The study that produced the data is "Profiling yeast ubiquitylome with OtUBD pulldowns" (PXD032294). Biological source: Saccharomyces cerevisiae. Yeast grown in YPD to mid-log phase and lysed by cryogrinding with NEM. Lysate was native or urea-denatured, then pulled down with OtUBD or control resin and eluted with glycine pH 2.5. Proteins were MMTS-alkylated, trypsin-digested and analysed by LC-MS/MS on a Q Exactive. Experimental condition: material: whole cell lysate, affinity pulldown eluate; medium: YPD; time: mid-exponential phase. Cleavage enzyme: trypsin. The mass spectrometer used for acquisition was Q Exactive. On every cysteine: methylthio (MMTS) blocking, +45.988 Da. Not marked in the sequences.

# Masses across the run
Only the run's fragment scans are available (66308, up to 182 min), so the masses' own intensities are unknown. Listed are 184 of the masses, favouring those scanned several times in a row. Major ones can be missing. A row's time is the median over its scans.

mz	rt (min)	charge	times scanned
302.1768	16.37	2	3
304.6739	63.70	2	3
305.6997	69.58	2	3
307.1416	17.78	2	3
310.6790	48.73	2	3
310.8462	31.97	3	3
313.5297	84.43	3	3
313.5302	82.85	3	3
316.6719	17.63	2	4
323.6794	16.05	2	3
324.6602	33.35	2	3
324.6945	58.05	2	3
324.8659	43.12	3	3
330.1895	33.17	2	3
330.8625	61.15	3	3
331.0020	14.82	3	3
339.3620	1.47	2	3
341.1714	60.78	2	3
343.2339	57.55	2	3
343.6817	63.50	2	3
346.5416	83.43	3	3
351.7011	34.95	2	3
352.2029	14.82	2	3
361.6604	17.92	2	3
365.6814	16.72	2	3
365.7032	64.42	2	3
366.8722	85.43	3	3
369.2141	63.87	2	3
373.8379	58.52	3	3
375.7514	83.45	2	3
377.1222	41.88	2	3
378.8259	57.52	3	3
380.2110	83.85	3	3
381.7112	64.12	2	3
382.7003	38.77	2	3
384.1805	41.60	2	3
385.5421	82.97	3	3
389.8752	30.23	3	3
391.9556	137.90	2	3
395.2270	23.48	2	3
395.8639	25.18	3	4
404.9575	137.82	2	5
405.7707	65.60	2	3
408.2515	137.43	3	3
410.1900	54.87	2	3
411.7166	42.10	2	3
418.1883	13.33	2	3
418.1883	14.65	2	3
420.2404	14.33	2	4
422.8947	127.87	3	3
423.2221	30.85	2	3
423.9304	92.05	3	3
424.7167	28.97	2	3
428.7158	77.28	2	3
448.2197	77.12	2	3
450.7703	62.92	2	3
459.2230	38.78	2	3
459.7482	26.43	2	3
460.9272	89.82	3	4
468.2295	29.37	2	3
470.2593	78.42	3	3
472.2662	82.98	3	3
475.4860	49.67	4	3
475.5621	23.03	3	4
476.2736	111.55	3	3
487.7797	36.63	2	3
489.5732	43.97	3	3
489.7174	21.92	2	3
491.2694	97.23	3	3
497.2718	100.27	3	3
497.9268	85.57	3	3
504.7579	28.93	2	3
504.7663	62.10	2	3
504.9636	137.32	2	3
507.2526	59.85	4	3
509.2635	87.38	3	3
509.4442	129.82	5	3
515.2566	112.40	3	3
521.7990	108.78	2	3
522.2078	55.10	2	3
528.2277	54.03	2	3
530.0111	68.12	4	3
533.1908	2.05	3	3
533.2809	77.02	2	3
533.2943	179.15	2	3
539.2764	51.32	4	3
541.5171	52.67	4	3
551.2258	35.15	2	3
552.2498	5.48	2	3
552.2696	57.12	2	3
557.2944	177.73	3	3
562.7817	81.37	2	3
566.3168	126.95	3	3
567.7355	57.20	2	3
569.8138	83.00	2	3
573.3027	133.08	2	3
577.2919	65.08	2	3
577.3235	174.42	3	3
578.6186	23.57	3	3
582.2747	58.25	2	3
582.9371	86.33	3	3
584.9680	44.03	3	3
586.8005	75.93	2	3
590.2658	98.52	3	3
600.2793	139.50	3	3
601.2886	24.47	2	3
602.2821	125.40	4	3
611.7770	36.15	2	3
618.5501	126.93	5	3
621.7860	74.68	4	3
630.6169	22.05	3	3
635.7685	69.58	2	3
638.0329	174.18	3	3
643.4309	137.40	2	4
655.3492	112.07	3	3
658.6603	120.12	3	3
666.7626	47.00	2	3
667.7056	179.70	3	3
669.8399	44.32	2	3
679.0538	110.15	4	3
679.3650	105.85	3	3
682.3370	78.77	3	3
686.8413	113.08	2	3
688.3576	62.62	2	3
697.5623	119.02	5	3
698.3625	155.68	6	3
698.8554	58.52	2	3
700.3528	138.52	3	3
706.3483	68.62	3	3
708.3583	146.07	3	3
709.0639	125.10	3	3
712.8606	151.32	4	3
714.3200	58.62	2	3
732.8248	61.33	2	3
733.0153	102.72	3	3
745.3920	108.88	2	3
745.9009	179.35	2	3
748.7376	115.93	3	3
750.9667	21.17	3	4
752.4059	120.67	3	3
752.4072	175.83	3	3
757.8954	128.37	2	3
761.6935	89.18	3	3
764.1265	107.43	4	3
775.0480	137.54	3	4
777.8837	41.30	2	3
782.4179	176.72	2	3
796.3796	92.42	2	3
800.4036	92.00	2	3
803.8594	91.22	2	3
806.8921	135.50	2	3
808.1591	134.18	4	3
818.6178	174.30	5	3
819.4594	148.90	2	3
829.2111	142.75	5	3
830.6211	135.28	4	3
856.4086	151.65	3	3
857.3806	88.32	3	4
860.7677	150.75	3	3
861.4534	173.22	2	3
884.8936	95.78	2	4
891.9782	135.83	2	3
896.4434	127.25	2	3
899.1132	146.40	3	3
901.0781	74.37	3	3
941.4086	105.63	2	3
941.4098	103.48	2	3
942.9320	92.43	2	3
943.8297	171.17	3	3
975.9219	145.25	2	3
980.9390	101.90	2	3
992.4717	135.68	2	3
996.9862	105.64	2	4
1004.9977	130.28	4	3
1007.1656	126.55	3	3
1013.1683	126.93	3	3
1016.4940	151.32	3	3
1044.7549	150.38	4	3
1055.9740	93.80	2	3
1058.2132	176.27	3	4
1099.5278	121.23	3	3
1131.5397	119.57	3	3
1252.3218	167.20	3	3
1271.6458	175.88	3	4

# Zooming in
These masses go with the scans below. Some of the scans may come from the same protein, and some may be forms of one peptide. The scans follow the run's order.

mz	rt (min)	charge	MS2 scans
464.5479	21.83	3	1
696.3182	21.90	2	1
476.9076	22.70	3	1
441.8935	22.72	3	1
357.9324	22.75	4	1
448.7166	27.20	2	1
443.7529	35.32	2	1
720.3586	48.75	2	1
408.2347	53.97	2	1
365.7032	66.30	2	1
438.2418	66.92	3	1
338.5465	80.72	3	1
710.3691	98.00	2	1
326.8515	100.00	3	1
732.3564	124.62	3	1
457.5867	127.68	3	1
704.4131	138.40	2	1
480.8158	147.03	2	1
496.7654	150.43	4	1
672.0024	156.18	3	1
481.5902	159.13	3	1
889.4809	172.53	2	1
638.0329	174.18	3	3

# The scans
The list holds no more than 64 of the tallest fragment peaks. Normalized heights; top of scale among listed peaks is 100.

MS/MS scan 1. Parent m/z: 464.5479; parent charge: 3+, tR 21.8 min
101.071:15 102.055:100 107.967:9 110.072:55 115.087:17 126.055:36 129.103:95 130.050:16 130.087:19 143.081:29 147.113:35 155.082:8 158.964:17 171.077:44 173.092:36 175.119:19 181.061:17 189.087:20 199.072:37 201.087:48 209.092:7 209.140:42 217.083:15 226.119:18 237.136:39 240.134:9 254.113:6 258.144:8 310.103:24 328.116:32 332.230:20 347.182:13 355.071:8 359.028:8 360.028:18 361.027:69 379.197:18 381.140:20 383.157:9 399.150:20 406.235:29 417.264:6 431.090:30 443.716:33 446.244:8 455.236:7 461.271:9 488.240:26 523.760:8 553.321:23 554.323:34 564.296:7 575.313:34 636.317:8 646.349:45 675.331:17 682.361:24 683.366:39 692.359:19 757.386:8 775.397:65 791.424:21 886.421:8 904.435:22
Suggested sequence: ESEAAEEANEGKK, 0.99
From: Ubiquitin fusion degradation protein 4 (UFD4, P33202)
Annotated peaks: 102.055 (a1) | 129.103 (y1-18) | 130.087 (y1-17) | 147.113 (y1) | 189.087 (a2) | 199.072 (b2-18) | 217.083 (b2) | 328.116 (b3-18) | 332.230 (y3) | 379.197 (y7-18(2+)) | 399.150 (b4-18) | 443.716 (y8-18(2+)) | 461.271 (y4) | 488.240 (y9(2+)) | 523.760 (y10(2+)) | 575.313 (y5) | 646.349 (y6) | 757.386 (y7-18) | 775.397 (y7) | 886.421 (y8-18) | 904.435 (y8)

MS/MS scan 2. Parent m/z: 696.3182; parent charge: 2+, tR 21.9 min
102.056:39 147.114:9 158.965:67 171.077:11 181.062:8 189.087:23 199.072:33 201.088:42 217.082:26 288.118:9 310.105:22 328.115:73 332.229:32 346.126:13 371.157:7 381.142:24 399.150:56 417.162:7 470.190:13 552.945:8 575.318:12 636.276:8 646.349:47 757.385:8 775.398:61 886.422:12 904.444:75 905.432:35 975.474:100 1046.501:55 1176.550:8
The same neutral mass as scan 1, at another charge and at about the same time. Recurring here: that scan's b2, y1, y3, y5, y6, y7 and y8.
Suggested sequence: ESEAAEEANEGKK, 0.99
From: Ubiquitin fusion degradation protein 4 (UFD4, P33202)
Annotated peaks: 102.056 (a1) | 147.114 (y1) | 189.087 (a2) | 199.072 (b2-18) | 201.088 (int. EA) | 217.082 (b2) | 288.118 (int. SEA) | 328.115 (b3-18) | 332.229 (y3) | 346.126 (b3) | 399.150 (b4-18) | 417.162 (b4) | 470.190 (b5-18) | 575.318 (y5) | 646.349 (y6) | 757.385 (y7-18) | 775.398 (y7) | 886.422 (y8-18) | 904.444 (y8) | 975.474 (y9) | 1046.501 (y10)

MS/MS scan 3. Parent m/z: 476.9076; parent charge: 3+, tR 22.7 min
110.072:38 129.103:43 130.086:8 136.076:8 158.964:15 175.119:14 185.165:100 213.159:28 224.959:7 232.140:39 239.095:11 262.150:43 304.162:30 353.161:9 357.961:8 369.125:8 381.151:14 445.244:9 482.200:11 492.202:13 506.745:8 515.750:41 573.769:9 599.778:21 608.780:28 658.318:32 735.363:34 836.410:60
Suggested sequence: IVADGHTSSKEER, 0.99
From: Oligomycin resistance ATP-dependent permease YOR1 (YOR1, P53049)
Annotated peaks: 110.072 (imm. H) | 175.119 (y1) | 185.165 (a2) | 213.159 (b2) | 304.162 (y2) | 381.151 (int. ADGH) | 506.745 (y9-18(2+)) | 515.750 (y9(2+)) | 599.778 (y11-18(2+)) | 608.780 (y11(2+)) | 658.318 (y12(2+)) | 735.363 (y6) | 836.410 (y7)

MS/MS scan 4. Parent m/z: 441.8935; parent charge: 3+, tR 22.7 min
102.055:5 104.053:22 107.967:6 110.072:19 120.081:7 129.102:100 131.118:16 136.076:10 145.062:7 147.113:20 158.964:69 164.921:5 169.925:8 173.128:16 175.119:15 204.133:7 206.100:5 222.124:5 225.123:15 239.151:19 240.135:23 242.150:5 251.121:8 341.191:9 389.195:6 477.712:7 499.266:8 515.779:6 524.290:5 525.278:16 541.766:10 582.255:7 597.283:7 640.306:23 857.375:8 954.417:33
Suggested sequence: LQKPDENGTHGK, 0.99
From: Oligomycin resistance ATP-dependent permease YOR1 (YOR1, P53049)
Annotated peaks: 102.055 (imm. E) | 110.072 (imm. H) | 129.102 (y1-18) | 147.113 (y1) | 204.133 (y2) | 225.123 (b2-17) | 242.150 (b2) | 341.191 (y3) | 477.712 (y9(2+)) | 499.266 (y5) | 541.766 (y10(2+)) | 597.283 (y11-17(2+)) | 857.375 (y8) | 954.417 (y9)

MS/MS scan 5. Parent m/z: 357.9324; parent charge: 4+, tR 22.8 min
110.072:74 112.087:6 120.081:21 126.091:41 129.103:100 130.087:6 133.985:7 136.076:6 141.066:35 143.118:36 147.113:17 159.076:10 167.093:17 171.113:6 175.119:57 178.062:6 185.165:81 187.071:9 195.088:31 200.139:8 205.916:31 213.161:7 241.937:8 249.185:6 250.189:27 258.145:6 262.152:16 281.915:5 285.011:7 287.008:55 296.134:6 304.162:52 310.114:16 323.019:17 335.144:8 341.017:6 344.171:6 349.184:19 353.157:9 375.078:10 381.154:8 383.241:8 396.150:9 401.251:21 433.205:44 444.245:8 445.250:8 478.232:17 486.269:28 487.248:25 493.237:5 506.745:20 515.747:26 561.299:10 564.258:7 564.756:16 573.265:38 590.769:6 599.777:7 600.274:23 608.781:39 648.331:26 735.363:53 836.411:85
The same neutral mass as scan 3, at another charge and at about the same time. Shared peaks include that scan's b2, y1, y2, y6, y7, y9(2+) and y11(2+).
Suggested sequence: IVADGHTSSKEER, 0.99
From: Oligomycin resistance ATP-dependent permease YOR1 (YOR1, P53049)
Annotated peaks: 110.072 (imm. H) | 112.087 (imm. R-17) | 143.118 (int. VA-28) | 159.076 (int. AD-28) | 167.093 (int. GH-28) | 171.113 (int. VA) | 175.119 (y1) | 185.165 (a2) | 187.071 (int. AD) | 195.088 (int. GH) | 213.161 (b2) | 258.145 (int. KE) | 296.134 (int. GHT) | 304.162 (y2) | 310.114 (int. DGH) | 344.171 (y9(3+)) | 381.154 (int. ADGH) | 433.205 (y3) | 478.232 (y8-18(2+)) | 506.745 (y9-18(2+)) | 515.747 (y9(2+)) | 561.299 (y4) | 564.258 (y10-18(2+)) | 564.756 (y10-17(2+)) | 573.265 (y10(2+)) | 599.777 (y11-18(2+)) | 600.274 (y11-17(2+)) | 608.781 (y11(2+)) | 648.331 (y5) | 735.363 (y6) | 836.411 (y7)

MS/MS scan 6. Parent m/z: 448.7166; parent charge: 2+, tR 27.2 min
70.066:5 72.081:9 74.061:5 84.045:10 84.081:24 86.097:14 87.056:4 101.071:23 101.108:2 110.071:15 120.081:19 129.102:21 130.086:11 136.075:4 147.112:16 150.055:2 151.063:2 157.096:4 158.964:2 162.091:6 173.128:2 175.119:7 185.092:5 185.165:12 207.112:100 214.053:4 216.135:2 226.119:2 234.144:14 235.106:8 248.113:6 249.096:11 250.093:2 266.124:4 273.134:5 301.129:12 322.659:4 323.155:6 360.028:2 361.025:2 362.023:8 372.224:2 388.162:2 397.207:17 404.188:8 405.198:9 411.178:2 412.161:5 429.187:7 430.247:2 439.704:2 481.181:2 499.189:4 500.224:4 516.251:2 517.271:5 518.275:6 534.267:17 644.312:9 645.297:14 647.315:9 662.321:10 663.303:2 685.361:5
Suggested sequence: SFQHYSK, 0.99
From: Ubiquitin fusion degradation protein 4 (UFD4, P33202)
Annotated peaks: 84.045 (imm. Q-17) | 84.081 (imm. K-17) | 101.071 (imm. Q) | 101.108 (imm. K) | 110.071 (imm. H) | 120.081 (imm. F) | 129.102 (y1-18) | 130.086 (y1-17) | 136.075 (imm. Y) | 147.112 (y1) | 207.112 (a2) | 216.135 (y2-18) | 234.144 (y2) | 235.106 (b2) | 266.124 (int. QH) | 273.134 (int. HY-28) | 301.129 (int. HY) | 322.659 (y5-18(2+)) | 323.155 (y5-17(2+)) | 388.162 (int. HYS) | 397.207 (y3) | 405.198 (y6(2+)) | 429.187 (int. QHY) | 439.704 (precursor-18(2+)) | 500.224 (b4) | 516.251 (y4-18) | 534.267 (y4) | 644.312 (y5-18) | 645.297 (y5-17) | 662.321 (y5)

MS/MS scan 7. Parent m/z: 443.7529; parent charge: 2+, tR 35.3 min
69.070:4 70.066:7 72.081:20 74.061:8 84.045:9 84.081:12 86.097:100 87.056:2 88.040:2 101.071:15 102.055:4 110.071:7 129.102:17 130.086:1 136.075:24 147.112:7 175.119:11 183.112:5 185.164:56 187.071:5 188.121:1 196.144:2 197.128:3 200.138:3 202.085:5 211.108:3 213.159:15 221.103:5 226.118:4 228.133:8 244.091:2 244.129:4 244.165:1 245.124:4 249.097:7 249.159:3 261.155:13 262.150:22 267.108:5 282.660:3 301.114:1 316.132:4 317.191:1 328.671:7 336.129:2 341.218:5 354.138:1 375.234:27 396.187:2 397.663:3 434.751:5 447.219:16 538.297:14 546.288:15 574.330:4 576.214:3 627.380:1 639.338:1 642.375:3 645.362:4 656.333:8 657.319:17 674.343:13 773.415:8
Suggested sequence: IVQVGENK, 0.99
From: Superoxide dismutase 1 copper chaperone (CCS1, P40202)
Annotated peaks: 72.081 (imm. V) | 84.045 (imm. E-18) | 84.081 (imm. K-17) | 86.097 (imm. L/I) | 87.056 (imm. N) | 101.071 (imm. Q) | 102.055 (imm. E) | 129.102 (y1-18) | 130.086 (y1-17) | 147.112 (y1) | 185.164 (a2) | 187.071 (int. GE) | 200.138 (int. VQ-28) | 213.159 (b2) | 228.133 (int. VQ) | 244.091 (int. EN) | 244.129 (y2-17) | 261.155 (y2) | 301.114 (int. GEN) | 328.671 (y6-18(2+)) | 341.218 (b3) | 434.751 (precursor-18(2+)) | 447.219 (y4) | 546.288 (y5) | 656.333 (y6-18) | 657.319 (y6-17) | 674.343 (y6) | 773.415 (y7)

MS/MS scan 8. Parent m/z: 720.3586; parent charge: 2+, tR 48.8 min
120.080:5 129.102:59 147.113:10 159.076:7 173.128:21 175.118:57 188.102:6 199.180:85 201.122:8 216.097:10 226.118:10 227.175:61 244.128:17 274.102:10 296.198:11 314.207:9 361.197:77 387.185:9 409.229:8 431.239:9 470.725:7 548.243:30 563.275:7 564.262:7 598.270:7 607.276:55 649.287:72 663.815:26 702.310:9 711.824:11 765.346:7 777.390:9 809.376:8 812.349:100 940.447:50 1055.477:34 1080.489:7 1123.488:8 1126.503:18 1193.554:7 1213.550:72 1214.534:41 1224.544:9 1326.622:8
Suggested sequence: ILSADKYTGNSDR, 0.99
From: Ubiquitin fusion degradation protein 4 (UFD4, P33202)
Annotated peaks: 159.076 (int. SA) | 173.128 (int. LS-28) | 175.118 (y1) | 199.180 (a2) | 201.122 (int. LS) | 227.175 (b2) | 244.128 (int. DK) | 274.102 (int. SAD) | 296.198 (b3-18) | 314.207 (b3) | 387.185 (int. LSAD) | 470.725 (y8(2+)) | 548.243 (y5) | 598.270 (y11-18(2+)) | 607.276 (y11(2+)) | 649.287 (y6) | 663.815 (y12(2+)) | 812.349 (y7) | 940.447 (y8) | 1055.477 (y9) | 1126.503 (y10) | 1213.550 (y11) | 1326.622 (y12)

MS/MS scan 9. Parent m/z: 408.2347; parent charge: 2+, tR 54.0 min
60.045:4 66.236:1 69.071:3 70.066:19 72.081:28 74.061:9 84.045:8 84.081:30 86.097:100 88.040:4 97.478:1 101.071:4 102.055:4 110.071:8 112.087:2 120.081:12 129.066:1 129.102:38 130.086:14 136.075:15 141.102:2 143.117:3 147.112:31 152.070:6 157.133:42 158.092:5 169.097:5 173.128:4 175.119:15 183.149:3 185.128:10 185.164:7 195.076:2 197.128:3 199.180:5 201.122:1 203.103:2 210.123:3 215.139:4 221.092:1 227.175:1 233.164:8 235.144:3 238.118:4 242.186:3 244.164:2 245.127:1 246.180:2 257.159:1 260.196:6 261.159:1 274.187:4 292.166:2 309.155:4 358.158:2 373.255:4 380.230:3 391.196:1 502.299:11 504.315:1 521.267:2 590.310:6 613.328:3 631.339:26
Suggested sequence: ALEEVVR, 0.98
From: Regulatory protein SWI6 (SWI6, P09959)
Annotated peaks: 72.081 (imm. V) | 84.045 (imm. E-18) | 86.097 (imm. L/I) | 102.055 (imm. E) | 112.087 (imm. R-17) | 157.133 (a2) | 158.092 (y1-17) | 175.119 (y1) | 185.128 (b2) | 257.159 (y2-17) | 274.187 (y2) | 358.158 (int. EEV) | 373.255 (y3) | 502.299 (y4) | 613.328 (y5-18) | 631.339 (y5)

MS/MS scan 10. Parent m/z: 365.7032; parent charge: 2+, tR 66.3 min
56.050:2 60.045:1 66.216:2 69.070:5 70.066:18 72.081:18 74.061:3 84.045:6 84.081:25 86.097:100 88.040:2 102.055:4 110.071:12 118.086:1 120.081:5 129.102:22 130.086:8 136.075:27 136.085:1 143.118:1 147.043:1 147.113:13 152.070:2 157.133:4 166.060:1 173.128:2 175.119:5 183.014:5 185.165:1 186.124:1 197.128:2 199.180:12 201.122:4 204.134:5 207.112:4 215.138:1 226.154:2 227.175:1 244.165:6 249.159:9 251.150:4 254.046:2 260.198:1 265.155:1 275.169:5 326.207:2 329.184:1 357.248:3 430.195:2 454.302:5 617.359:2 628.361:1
Suggested sequence: unknown

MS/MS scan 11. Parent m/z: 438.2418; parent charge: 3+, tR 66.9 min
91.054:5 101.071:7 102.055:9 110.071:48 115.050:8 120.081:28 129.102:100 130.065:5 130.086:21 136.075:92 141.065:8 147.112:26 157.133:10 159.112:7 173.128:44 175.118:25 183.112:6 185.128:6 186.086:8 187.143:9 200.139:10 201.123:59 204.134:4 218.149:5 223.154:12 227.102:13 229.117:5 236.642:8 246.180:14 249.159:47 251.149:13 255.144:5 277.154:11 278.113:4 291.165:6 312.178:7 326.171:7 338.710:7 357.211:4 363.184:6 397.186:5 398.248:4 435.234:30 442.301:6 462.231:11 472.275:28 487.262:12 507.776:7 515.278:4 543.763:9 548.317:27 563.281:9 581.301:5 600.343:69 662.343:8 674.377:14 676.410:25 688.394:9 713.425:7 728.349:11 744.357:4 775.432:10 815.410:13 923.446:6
Suggested sequence: GGAIAKDDLPEVK, 0.90
From: Oligomycin resistance ATP-dependent permease YOR1 (YOR1, P53049)
Annotated peaks: 102.055 (imm. E) | 115.050 (b2) | 129.102 (y1-18) | 130.086 (y1-17) | 147.112 (y1) | 186.086 (b3) | 236.642 (y4(2+)) | 246.180 (y2) | 357.211 (y3-18) | 472.275 (y4) | 507.776 (y9(2+)) | 728.349 (b8) | 815.410 (y7)

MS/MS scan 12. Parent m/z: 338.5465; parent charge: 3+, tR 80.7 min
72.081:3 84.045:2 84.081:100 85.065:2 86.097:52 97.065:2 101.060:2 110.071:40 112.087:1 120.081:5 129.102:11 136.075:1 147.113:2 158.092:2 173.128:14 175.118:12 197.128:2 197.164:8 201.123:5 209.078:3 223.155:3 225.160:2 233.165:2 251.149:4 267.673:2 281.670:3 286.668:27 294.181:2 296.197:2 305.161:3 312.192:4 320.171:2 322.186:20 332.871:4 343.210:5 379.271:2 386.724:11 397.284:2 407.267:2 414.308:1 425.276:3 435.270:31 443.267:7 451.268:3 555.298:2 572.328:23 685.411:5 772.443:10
Suggested sequence: KISIHIFR, 0.99
From: Ubiquitin fusion degradation protein 4 (UFD4, P33202)
Annotated peaks: 84.081 (imm. K-17) | 86.097 (imm. L/I) | 110.071 (imm. H) | 112.087 (imm. R-17) | 120.081 (imm. F) | 158.092 (y1-17) | 173.128 (int. IS-28) | 175.118 (y1) | 201.123 (int. IS) | 223.155 (int. IH-28) | 225.160 (b2-17) | 251.149 (int. IH) | 281.670 (b5-17(2+)) | 286.668 (y4(2+)) | 305.161 (y2-17) | 312.192 (b3-17) | 322.186 (y2) | 332.871 (precursor-17(3+)) | 343.210 (y5(2+)) | 386.724 (y6(2+)) | 425.276 (b4-17) | 435.270 (y3) | 443.267 (y7(2+)) | 451.268 (int. ISIH) | 555.298 (y4-17) | 572.328 (y4) | 685.411 (y5) | 772.443 (y6)

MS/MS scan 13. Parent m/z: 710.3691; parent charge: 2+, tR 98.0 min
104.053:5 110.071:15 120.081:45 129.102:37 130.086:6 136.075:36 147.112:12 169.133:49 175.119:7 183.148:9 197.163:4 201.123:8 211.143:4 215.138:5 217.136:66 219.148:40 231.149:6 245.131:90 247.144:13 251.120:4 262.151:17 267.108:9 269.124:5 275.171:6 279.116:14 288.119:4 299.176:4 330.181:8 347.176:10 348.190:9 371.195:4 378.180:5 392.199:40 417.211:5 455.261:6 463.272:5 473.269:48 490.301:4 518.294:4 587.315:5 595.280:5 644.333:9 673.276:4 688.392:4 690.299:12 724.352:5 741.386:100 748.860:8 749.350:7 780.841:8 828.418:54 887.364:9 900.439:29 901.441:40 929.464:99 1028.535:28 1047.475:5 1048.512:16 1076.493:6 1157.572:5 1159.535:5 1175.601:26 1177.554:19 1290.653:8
Suggested sequence: LMFVTSPGNPTGAK, 0.99
From: Histidinol-phosphate aminotransferase (HIS5, P07172)
Annotated peaks: 104.053 (imm. M) | 120.081 (imm. F) | 129.102 (y1-18) | 130.086 (y1-17) | 147.112 (y1) | 201.123 (y2-17) | 217.136 (a2) | 219.148 (int. FV-28) | 245.131 (b2) | 247.144 (int. FV) | 251.120 (int. MF-28) | 269.124 (int. PGN) | 275.171 (y3) | 279.116 (int. MF) | 330.181 (int. FVT-18) | 348.190 (int. FVT) | 371.195 (y8(2+)) | 378.180 (int. MFV) | 392.199 (b3) | 455.261 (y5-18) | 473.269 (y5) | 587.315 (y6) | 644.333 (y7) | 741.386 (y8) | 828.418 (y9) | 929.464 (y10) | 1028.535 (y11) | 1175.601 (y12)

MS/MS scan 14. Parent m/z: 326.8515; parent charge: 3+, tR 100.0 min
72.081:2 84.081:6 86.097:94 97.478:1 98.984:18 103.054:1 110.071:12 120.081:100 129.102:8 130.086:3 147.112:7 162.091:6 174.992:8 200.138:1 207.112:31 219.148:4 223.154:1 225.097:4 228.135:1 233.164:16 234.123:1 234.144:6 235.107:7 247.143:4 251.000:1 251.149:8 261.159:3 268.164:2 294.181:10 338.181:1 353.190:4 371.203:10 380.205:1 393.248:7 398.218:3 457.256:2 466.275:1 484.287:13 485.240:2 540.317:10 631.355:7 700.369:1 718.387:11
Suggested sequence: LFSFLHSK, 0.99
From: Oligomycin resistance ATP-dependent permease YOR1 (YOR1, P53049)
Annotated peaks: 84.081 (imm. K-17) | 86.097 (imm. L/I) | 110.071 (imm. H) | 120.081 (imm. F) | 129.102 (y1-18) | 130.086 (y1-17) | 147.112 (y1) | 207.112 (int. FS-28) | 223.154 (int. LH-28) | 225.097 (int. HS) | 233.164 (a2) | 234.144 (y2) | 235.107 (int. FS) | 251.149 (int. LH) | 261.159 (b2) | 338.181 (int. LHS) | 353.190 (y3-18) | 371.203 (y3) | 398.218 (int. FLH) | 466.275 (y4-18) | 484.287 (y4) | 631.355 (y5) | 718.387 (y6)

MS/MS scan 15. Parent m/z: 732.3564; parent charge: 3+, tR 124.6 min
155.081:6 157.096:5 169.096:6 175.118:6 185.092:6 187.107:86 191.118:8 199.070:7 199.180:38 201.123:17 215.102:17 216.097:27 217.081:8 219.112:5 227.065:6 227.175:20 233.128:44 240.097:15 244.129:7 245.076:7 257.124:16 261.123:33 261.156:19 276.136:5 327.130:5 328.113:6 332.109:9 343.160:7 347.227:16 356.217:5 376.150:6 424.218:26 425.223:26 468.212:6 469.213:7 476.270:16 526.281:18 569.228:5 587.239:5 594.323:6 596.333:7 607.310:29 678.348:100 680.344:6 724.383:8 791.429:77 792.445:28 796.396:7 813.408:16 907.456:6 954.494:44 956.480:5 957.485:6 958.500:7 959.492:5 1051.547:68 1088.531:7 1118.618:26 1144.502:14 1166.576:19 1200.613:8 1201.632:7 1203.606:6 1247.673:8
Suggested sequence: LIENTGNASEDPYIAMESLK, 0.99
From: Ubiquitin fusion degradation protein 4 (UFD4, P33202)
Annotated peaks: 199.070 (int. SE-18) | 199.180 (a2) | 201.123 (int. SL) | 216.097 (int. NT) | 217.081 (int. SE) | 227.065 (int. ED-18) | 227.175 (b2) | 233.128 (int. PY-28) | 245.076 (int. ED) | 261.123 (int. PY) | 332.109 (int. SED) | 347.227 (y3) | 356.217 (b3) | 376.150 (int. DPY) | 476.270 (y4) | 526.281 (y9(2+)) | 607.310 (y5) | 678.348 (y6) | 791.429 (y7) | 813.408 (b8) | 954.494 (y8) | 1051.547 (y9) | 1144.502 (b11) | 1166.576 (y10)

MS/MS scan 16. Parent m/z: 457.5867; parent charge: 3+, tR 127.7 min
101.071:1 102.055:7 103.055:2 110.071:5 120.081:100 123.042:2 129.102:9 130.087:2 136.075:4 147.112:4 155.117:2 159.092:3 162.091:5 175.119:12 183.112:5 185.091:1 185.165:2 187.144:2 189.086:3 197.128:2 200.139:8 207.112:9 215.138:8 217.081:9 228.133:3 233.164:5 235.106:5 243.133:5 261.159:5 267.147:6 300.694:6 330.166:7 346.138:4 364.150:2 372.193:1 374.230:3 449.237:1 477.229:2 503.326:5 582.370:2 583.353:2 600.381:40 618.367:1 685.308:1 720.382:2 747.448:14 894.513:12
Suggested sequence: FSELFFPSIKR, 0.99
From: Ubiquitin fusion degradation protein 4 (UFD4, P33202)
Annotated peaks: 102.055 (imm. E) | 120.081 (imm. F) | 175.119 (y1) | 185.091 (int. PS) | 189.086 (int. SE-28) | 200.139 (y3-17(2+)) | 207.112 (a2) | 215.138 (int. EL-28) | 217.081 (int. SE) | 233.164 (int. LF-28) | 235.106 (b2) | 243.133 (int. EL) | 261.159 (int. LF) | 300.694 (y5(2+)) | 330.166 (int. SEL) | 346.138 (b3-18) | 364.150 (b3) | 374.230 (y6(2+)) | 449.237 (a4) | 477.229 (b4) | 503.326 (y4) | 582.370 (y5-18) | 583.353 (y5-17) | 600.381 (y5) | 747.448 (y6) | 894.513 (y7)

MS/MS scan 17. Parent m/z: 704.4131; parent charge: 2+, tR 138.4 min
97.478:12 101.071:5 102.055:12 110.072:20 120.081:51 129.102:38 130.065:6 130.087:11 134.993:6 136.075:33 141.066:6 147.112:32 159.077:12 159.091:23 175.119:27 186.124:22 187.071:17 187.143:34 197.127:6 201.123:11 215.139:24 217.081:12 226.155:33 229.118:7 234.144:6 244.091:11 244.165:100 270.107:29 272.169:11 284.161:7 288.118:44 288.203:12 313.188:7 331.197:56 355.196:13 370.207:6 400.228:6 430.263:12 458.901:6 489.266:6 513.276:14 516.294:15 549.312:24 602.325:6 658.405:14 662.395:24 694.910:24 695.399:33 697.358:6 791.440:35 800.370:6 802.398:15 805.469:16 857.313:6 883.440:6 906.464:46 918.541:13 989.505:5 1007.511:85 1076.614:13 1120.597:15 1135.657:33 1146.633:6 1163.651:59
Suggested sequence: RLFLQFLTGSPK via the M+1 peak, 0.99
From: Ubiquitin fusion degradation protein 4 (UFD4, P33202)
Annotated peaks: 101.071 (imm. Q) | 120.081 (imm. F) | 129.102 (y1-18) | 130.087 (y1-17) | 147.112 (y1) | 226.155 (y2-18) | 244.165 (y2) | 313.188 (y3-18) | 331.197 (y3) | 370.207 (y4-18) | 489.266 (y5) | 658.405 (b5) | 694.910 (precursor-18(2+)) | 695.399 (precursor-17(2+)) | 805.469 (b6) | 1076.614 (b9) | 1120.597 (y10-17) | 1135.657 (a10) | 1146.633 (b10-17) | 1163.651 (b10)

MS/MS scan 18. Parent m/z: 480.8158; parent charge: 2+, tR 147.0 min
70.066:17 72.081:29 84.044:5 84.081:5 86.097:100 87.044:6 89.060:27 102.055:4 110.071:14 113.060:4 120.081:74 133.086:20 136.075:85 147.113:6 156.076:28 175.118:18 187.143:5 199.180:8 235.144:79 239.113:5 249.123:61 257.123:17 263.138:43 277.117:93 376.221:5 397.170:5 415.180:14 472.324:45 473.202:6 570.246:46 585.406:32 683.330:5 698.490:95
Suggested sequence: YVLIALLR, 0.99
From: Ubiquitin fusion degradation protein 4 (UFD4, P33202)
Annotated peaks: 72.081 (imm. V) | 86.097 (imm. L/I) | 136.075 (imm. Y) | 175.118 (y1) | 235.144 (a2) | 263.138 (b2) | 376.221 (b3) | 472.324 (y4) | 585.406 (y5) | 698.490 (y6)

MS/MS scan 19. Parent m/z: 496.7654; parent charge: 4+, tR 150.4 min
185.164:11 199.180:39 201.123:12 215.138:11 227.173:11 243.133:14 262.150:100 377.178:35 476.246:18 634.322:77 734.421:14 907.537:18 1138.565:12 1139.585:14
Suggested sequence: KKDIYLFDDVLSAVDSR, 0.90
From: Oligomycin resistance ATP-dependent permease YOR1 (YOR1, P53049)
Annotated peaks: 201.123 (int. LS) | 262.150 (y2) | 377.178 (y3) | 476.246 (y4) | 634.322 (y6) | 1138.565 (b9)

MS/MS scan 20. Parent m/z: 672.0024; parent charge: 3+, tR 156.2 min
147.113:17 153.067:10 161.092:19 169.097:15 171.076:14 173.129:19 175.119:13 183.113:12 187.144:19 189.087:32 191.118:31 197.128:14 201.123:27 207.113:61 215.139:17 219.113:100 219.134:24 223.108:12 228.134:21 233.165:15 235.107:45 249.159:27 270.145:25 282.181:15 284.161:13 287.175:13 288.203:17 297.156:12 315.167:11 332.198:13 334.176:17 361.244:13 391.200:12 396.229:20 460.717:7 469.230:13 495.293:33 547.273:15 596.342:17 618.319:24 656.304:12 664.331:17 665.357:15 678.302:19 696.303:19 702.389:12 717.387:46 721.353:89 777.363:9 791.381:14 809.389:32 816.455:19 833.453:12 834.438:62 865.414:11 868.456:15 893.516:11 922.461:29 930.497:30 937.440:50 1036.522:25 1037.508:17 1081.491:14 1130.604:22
Suggested sequence: SFVYNNLNEVLGGMDTIK, 0.90
From: Oligomycin resistance ATP-dependent permease YOR1 (YOR1, P53049)
Annotated peaks: 147.113 (y1) | 207.113 (a2) | 228.134 (int. LGG) | 235.107 (b2) | 334.176 (b3) | 361.244 (y3) | 664.331 (y6) | 721.353 (y7) | 834.438 (y8) | 1081.491 (b9)

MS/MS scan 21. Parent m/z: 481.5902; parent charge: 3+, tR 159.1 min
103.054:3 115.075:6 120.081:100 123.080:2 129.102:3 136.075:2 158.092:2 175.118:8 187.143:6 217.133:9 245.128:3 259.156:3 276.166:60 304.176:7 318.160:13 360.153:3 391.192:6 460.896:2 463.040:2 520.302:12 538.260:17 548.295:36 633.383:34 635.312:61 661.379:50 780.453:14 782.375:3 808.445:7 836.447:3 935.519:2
Suggested sequence: RFPFLFPFDTR, 0.99
From: Ubiquitin fusion degradation protein 4 (UFD4, P33202)
Annotated peaks: 120.081 (imm. F) | 158.092 (y1-17) | 175.118 (y1) | 217.133 (int. FP-28) | 245.128 (int. FP) | 276.166 (y2) | 304.176 (b2) | 318.160 (y5(2+)) | 360.153 (int. PFD) | 391.192 (y3) | 520.302 (a4) | 538.260 (y4) | 548.295 (b4) | 633.383 (a5) | 635.312 (y5) | 661.379 (b5) | 780.453 (a6) | 782.375 (y6) | 808.445 (b6)

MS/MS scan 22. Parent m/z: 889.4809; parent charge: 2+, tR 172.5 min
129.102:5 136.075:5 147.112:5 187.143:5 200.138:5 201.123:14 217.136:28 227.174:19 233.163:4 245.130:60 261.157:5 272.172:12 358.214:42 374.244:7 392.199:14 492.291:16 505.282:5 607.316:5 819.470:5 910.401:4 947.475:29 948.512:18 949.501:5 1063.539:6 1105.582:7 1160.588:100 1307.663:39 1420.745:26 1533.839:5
Suggested sequence: MLILFPDELVDIFGR, 0.99
From: Ubiquitin fusion degradation protein 4 (UFD4, P33202)
Annotated peaks: 217.136 (a2) | 227.174 (int. LI) | 233.163 (int. LF-28) | 245.130 (b2) | 261.157 (int. LF) | 358.214 (b3) | 374.244 (int. ILF) | 492.291 (y4) | 607.316 (y5) | 819.470 (y7) | 948.512 (y8) | 1063.539 (y9) | 1160.588 (y10) | 1307.663 (y11) | 1420.745 (y12) | 1533.839 (y13)

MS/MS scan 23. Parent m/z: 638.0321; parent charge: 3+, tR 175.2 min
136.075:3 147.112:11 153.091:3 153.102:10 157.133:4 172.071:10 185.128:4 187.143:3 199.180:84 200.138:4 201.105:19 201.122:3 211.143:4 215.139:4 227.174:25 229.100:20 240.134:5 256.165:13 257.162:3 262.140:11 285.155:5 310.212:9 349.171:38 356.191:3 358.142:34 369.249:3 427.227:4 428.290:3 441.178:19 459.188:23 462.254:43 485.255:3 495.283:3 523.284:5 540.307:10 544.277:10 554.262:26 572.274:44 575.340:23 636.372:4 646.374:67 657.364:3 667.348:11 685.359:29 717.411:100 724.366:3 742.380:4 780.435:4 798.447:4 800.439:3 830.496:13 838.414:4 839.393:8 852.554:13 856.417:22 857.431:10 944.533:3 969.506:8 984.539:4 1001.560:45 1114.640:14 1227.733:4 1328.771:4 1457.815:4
Suggested sequence: IIPMETLIGNIAAILSDK, 0.99
From: Ubiquitin fusion degradation protein 4 (UFD4, P33202)
Annotated peaks: 147.112 (y1) | 157.133 (int. IA-28) | 172.071 (int. GN) | 185.128 (int. IA) | 187.143 (int. TL-28) | 199.180 (a2) | 201.105 (int. PM-28) | 201.122 (int. LS) | 211.143 (int. IP) | 215.139 (int. TL) | 227.174 (b2) | 229.100 (int. PM) | 256.165 (int. IAA) | 262.140 (y2) | 285.155 (int. IGN) | 349.171 (y3) | 356.191 (int. GNIA) | 358.142 (int. PME) | 369.249 (int. IAAI) | 459.188 (int. PMET) | 462.254 (y4) | 572.274 (int. PMETL) | 575.340 (y5) | 646.374 (y6) | 657.364 (a6) | 667.348 (b6-18) | 685.359 (b6) | 717.411 (y7) | 780.435 (b7-18) | 798.447 (b7) | 830.496 (y8) | 944.533 (y9) | 984.539 (y10-17) | 1001.560 (y10) | 1114.640 (y11) | 1227.733 (y12) | 1328.771 (y13) | 1457.815 (y14)

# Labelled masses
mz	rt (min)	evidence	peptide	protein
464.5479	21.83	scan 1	ESEAAEEANEGKK	UFD4
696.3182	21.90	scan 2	ESEAAEEANEGKK	UFD4
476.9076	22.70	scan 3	IVADGHTSSKEER	YOR1
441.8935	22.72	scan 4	LQKPDENGTHGK	YOR1
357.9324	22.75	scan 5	IVADGHTSSKEER	YOR1
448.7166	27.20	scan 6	SFQHYSK	UFD4
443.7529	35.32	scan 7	IVQVGENK	CCS1
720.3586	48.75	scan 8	ILSADKYTGNSDR	UFD4
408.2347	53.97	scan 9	ALEEVVR	SWI6
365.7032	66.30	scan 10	unassigned	-
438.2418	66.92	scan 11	GGAIAKDDLPEVK	YOR1
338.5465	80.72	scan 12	KISIHIFR	UFD4
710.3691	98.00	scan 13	LMFVTSPGNPTGAK	HIS5
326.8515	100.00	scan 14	LFSFLHSK	YOR1
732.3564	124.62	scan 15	LIENTGNASEDPYIAMESLK	UFD4
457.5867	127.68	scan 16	FSELFFPSIKR	UFD4
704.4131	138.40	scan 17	RLFLQFLTGSPK via the M+1 peak	UFD4
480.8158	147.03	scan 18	YVLIALLR	UFD4
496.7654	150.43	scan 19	KKDIYLFDDVLSAVDSR	YOR1
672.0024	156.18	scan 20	SFVYNNLNEVLGGMDTIK	YOR1
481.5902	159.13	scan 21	RFPFLFPFDTR	UFD4
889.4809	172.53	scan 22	MLILFPDELVDIFGR	UFD4
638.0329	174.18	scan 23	IIPMETLIGNIAAILSDK	UFD4

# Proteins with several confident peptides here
- Scans 1, 2, 6, 8, 12, 15, 16, 17, 18, 21, 22 and 23: 11 peptides of Ubiquitin fusion degradation protein 4 (UFD4, P33202). These scans cover residues 175-194, 211-228, 441-447, 483-495, 530-537, 597-607, 674-681, 964-976, 1048-1058, 1346-1360 and 1403-1414 of its 1483 residues.
- Scans 3, 4, 5, 11, 14, 19 and 20: 6 peptides of Oligomycin resistance ATP-dependent permease YOR1 (YOR1, P53049). These scans cover residues 86-93, 727-743, 859-871, 1068-1085 and 1326-1350 of its 1477 residues.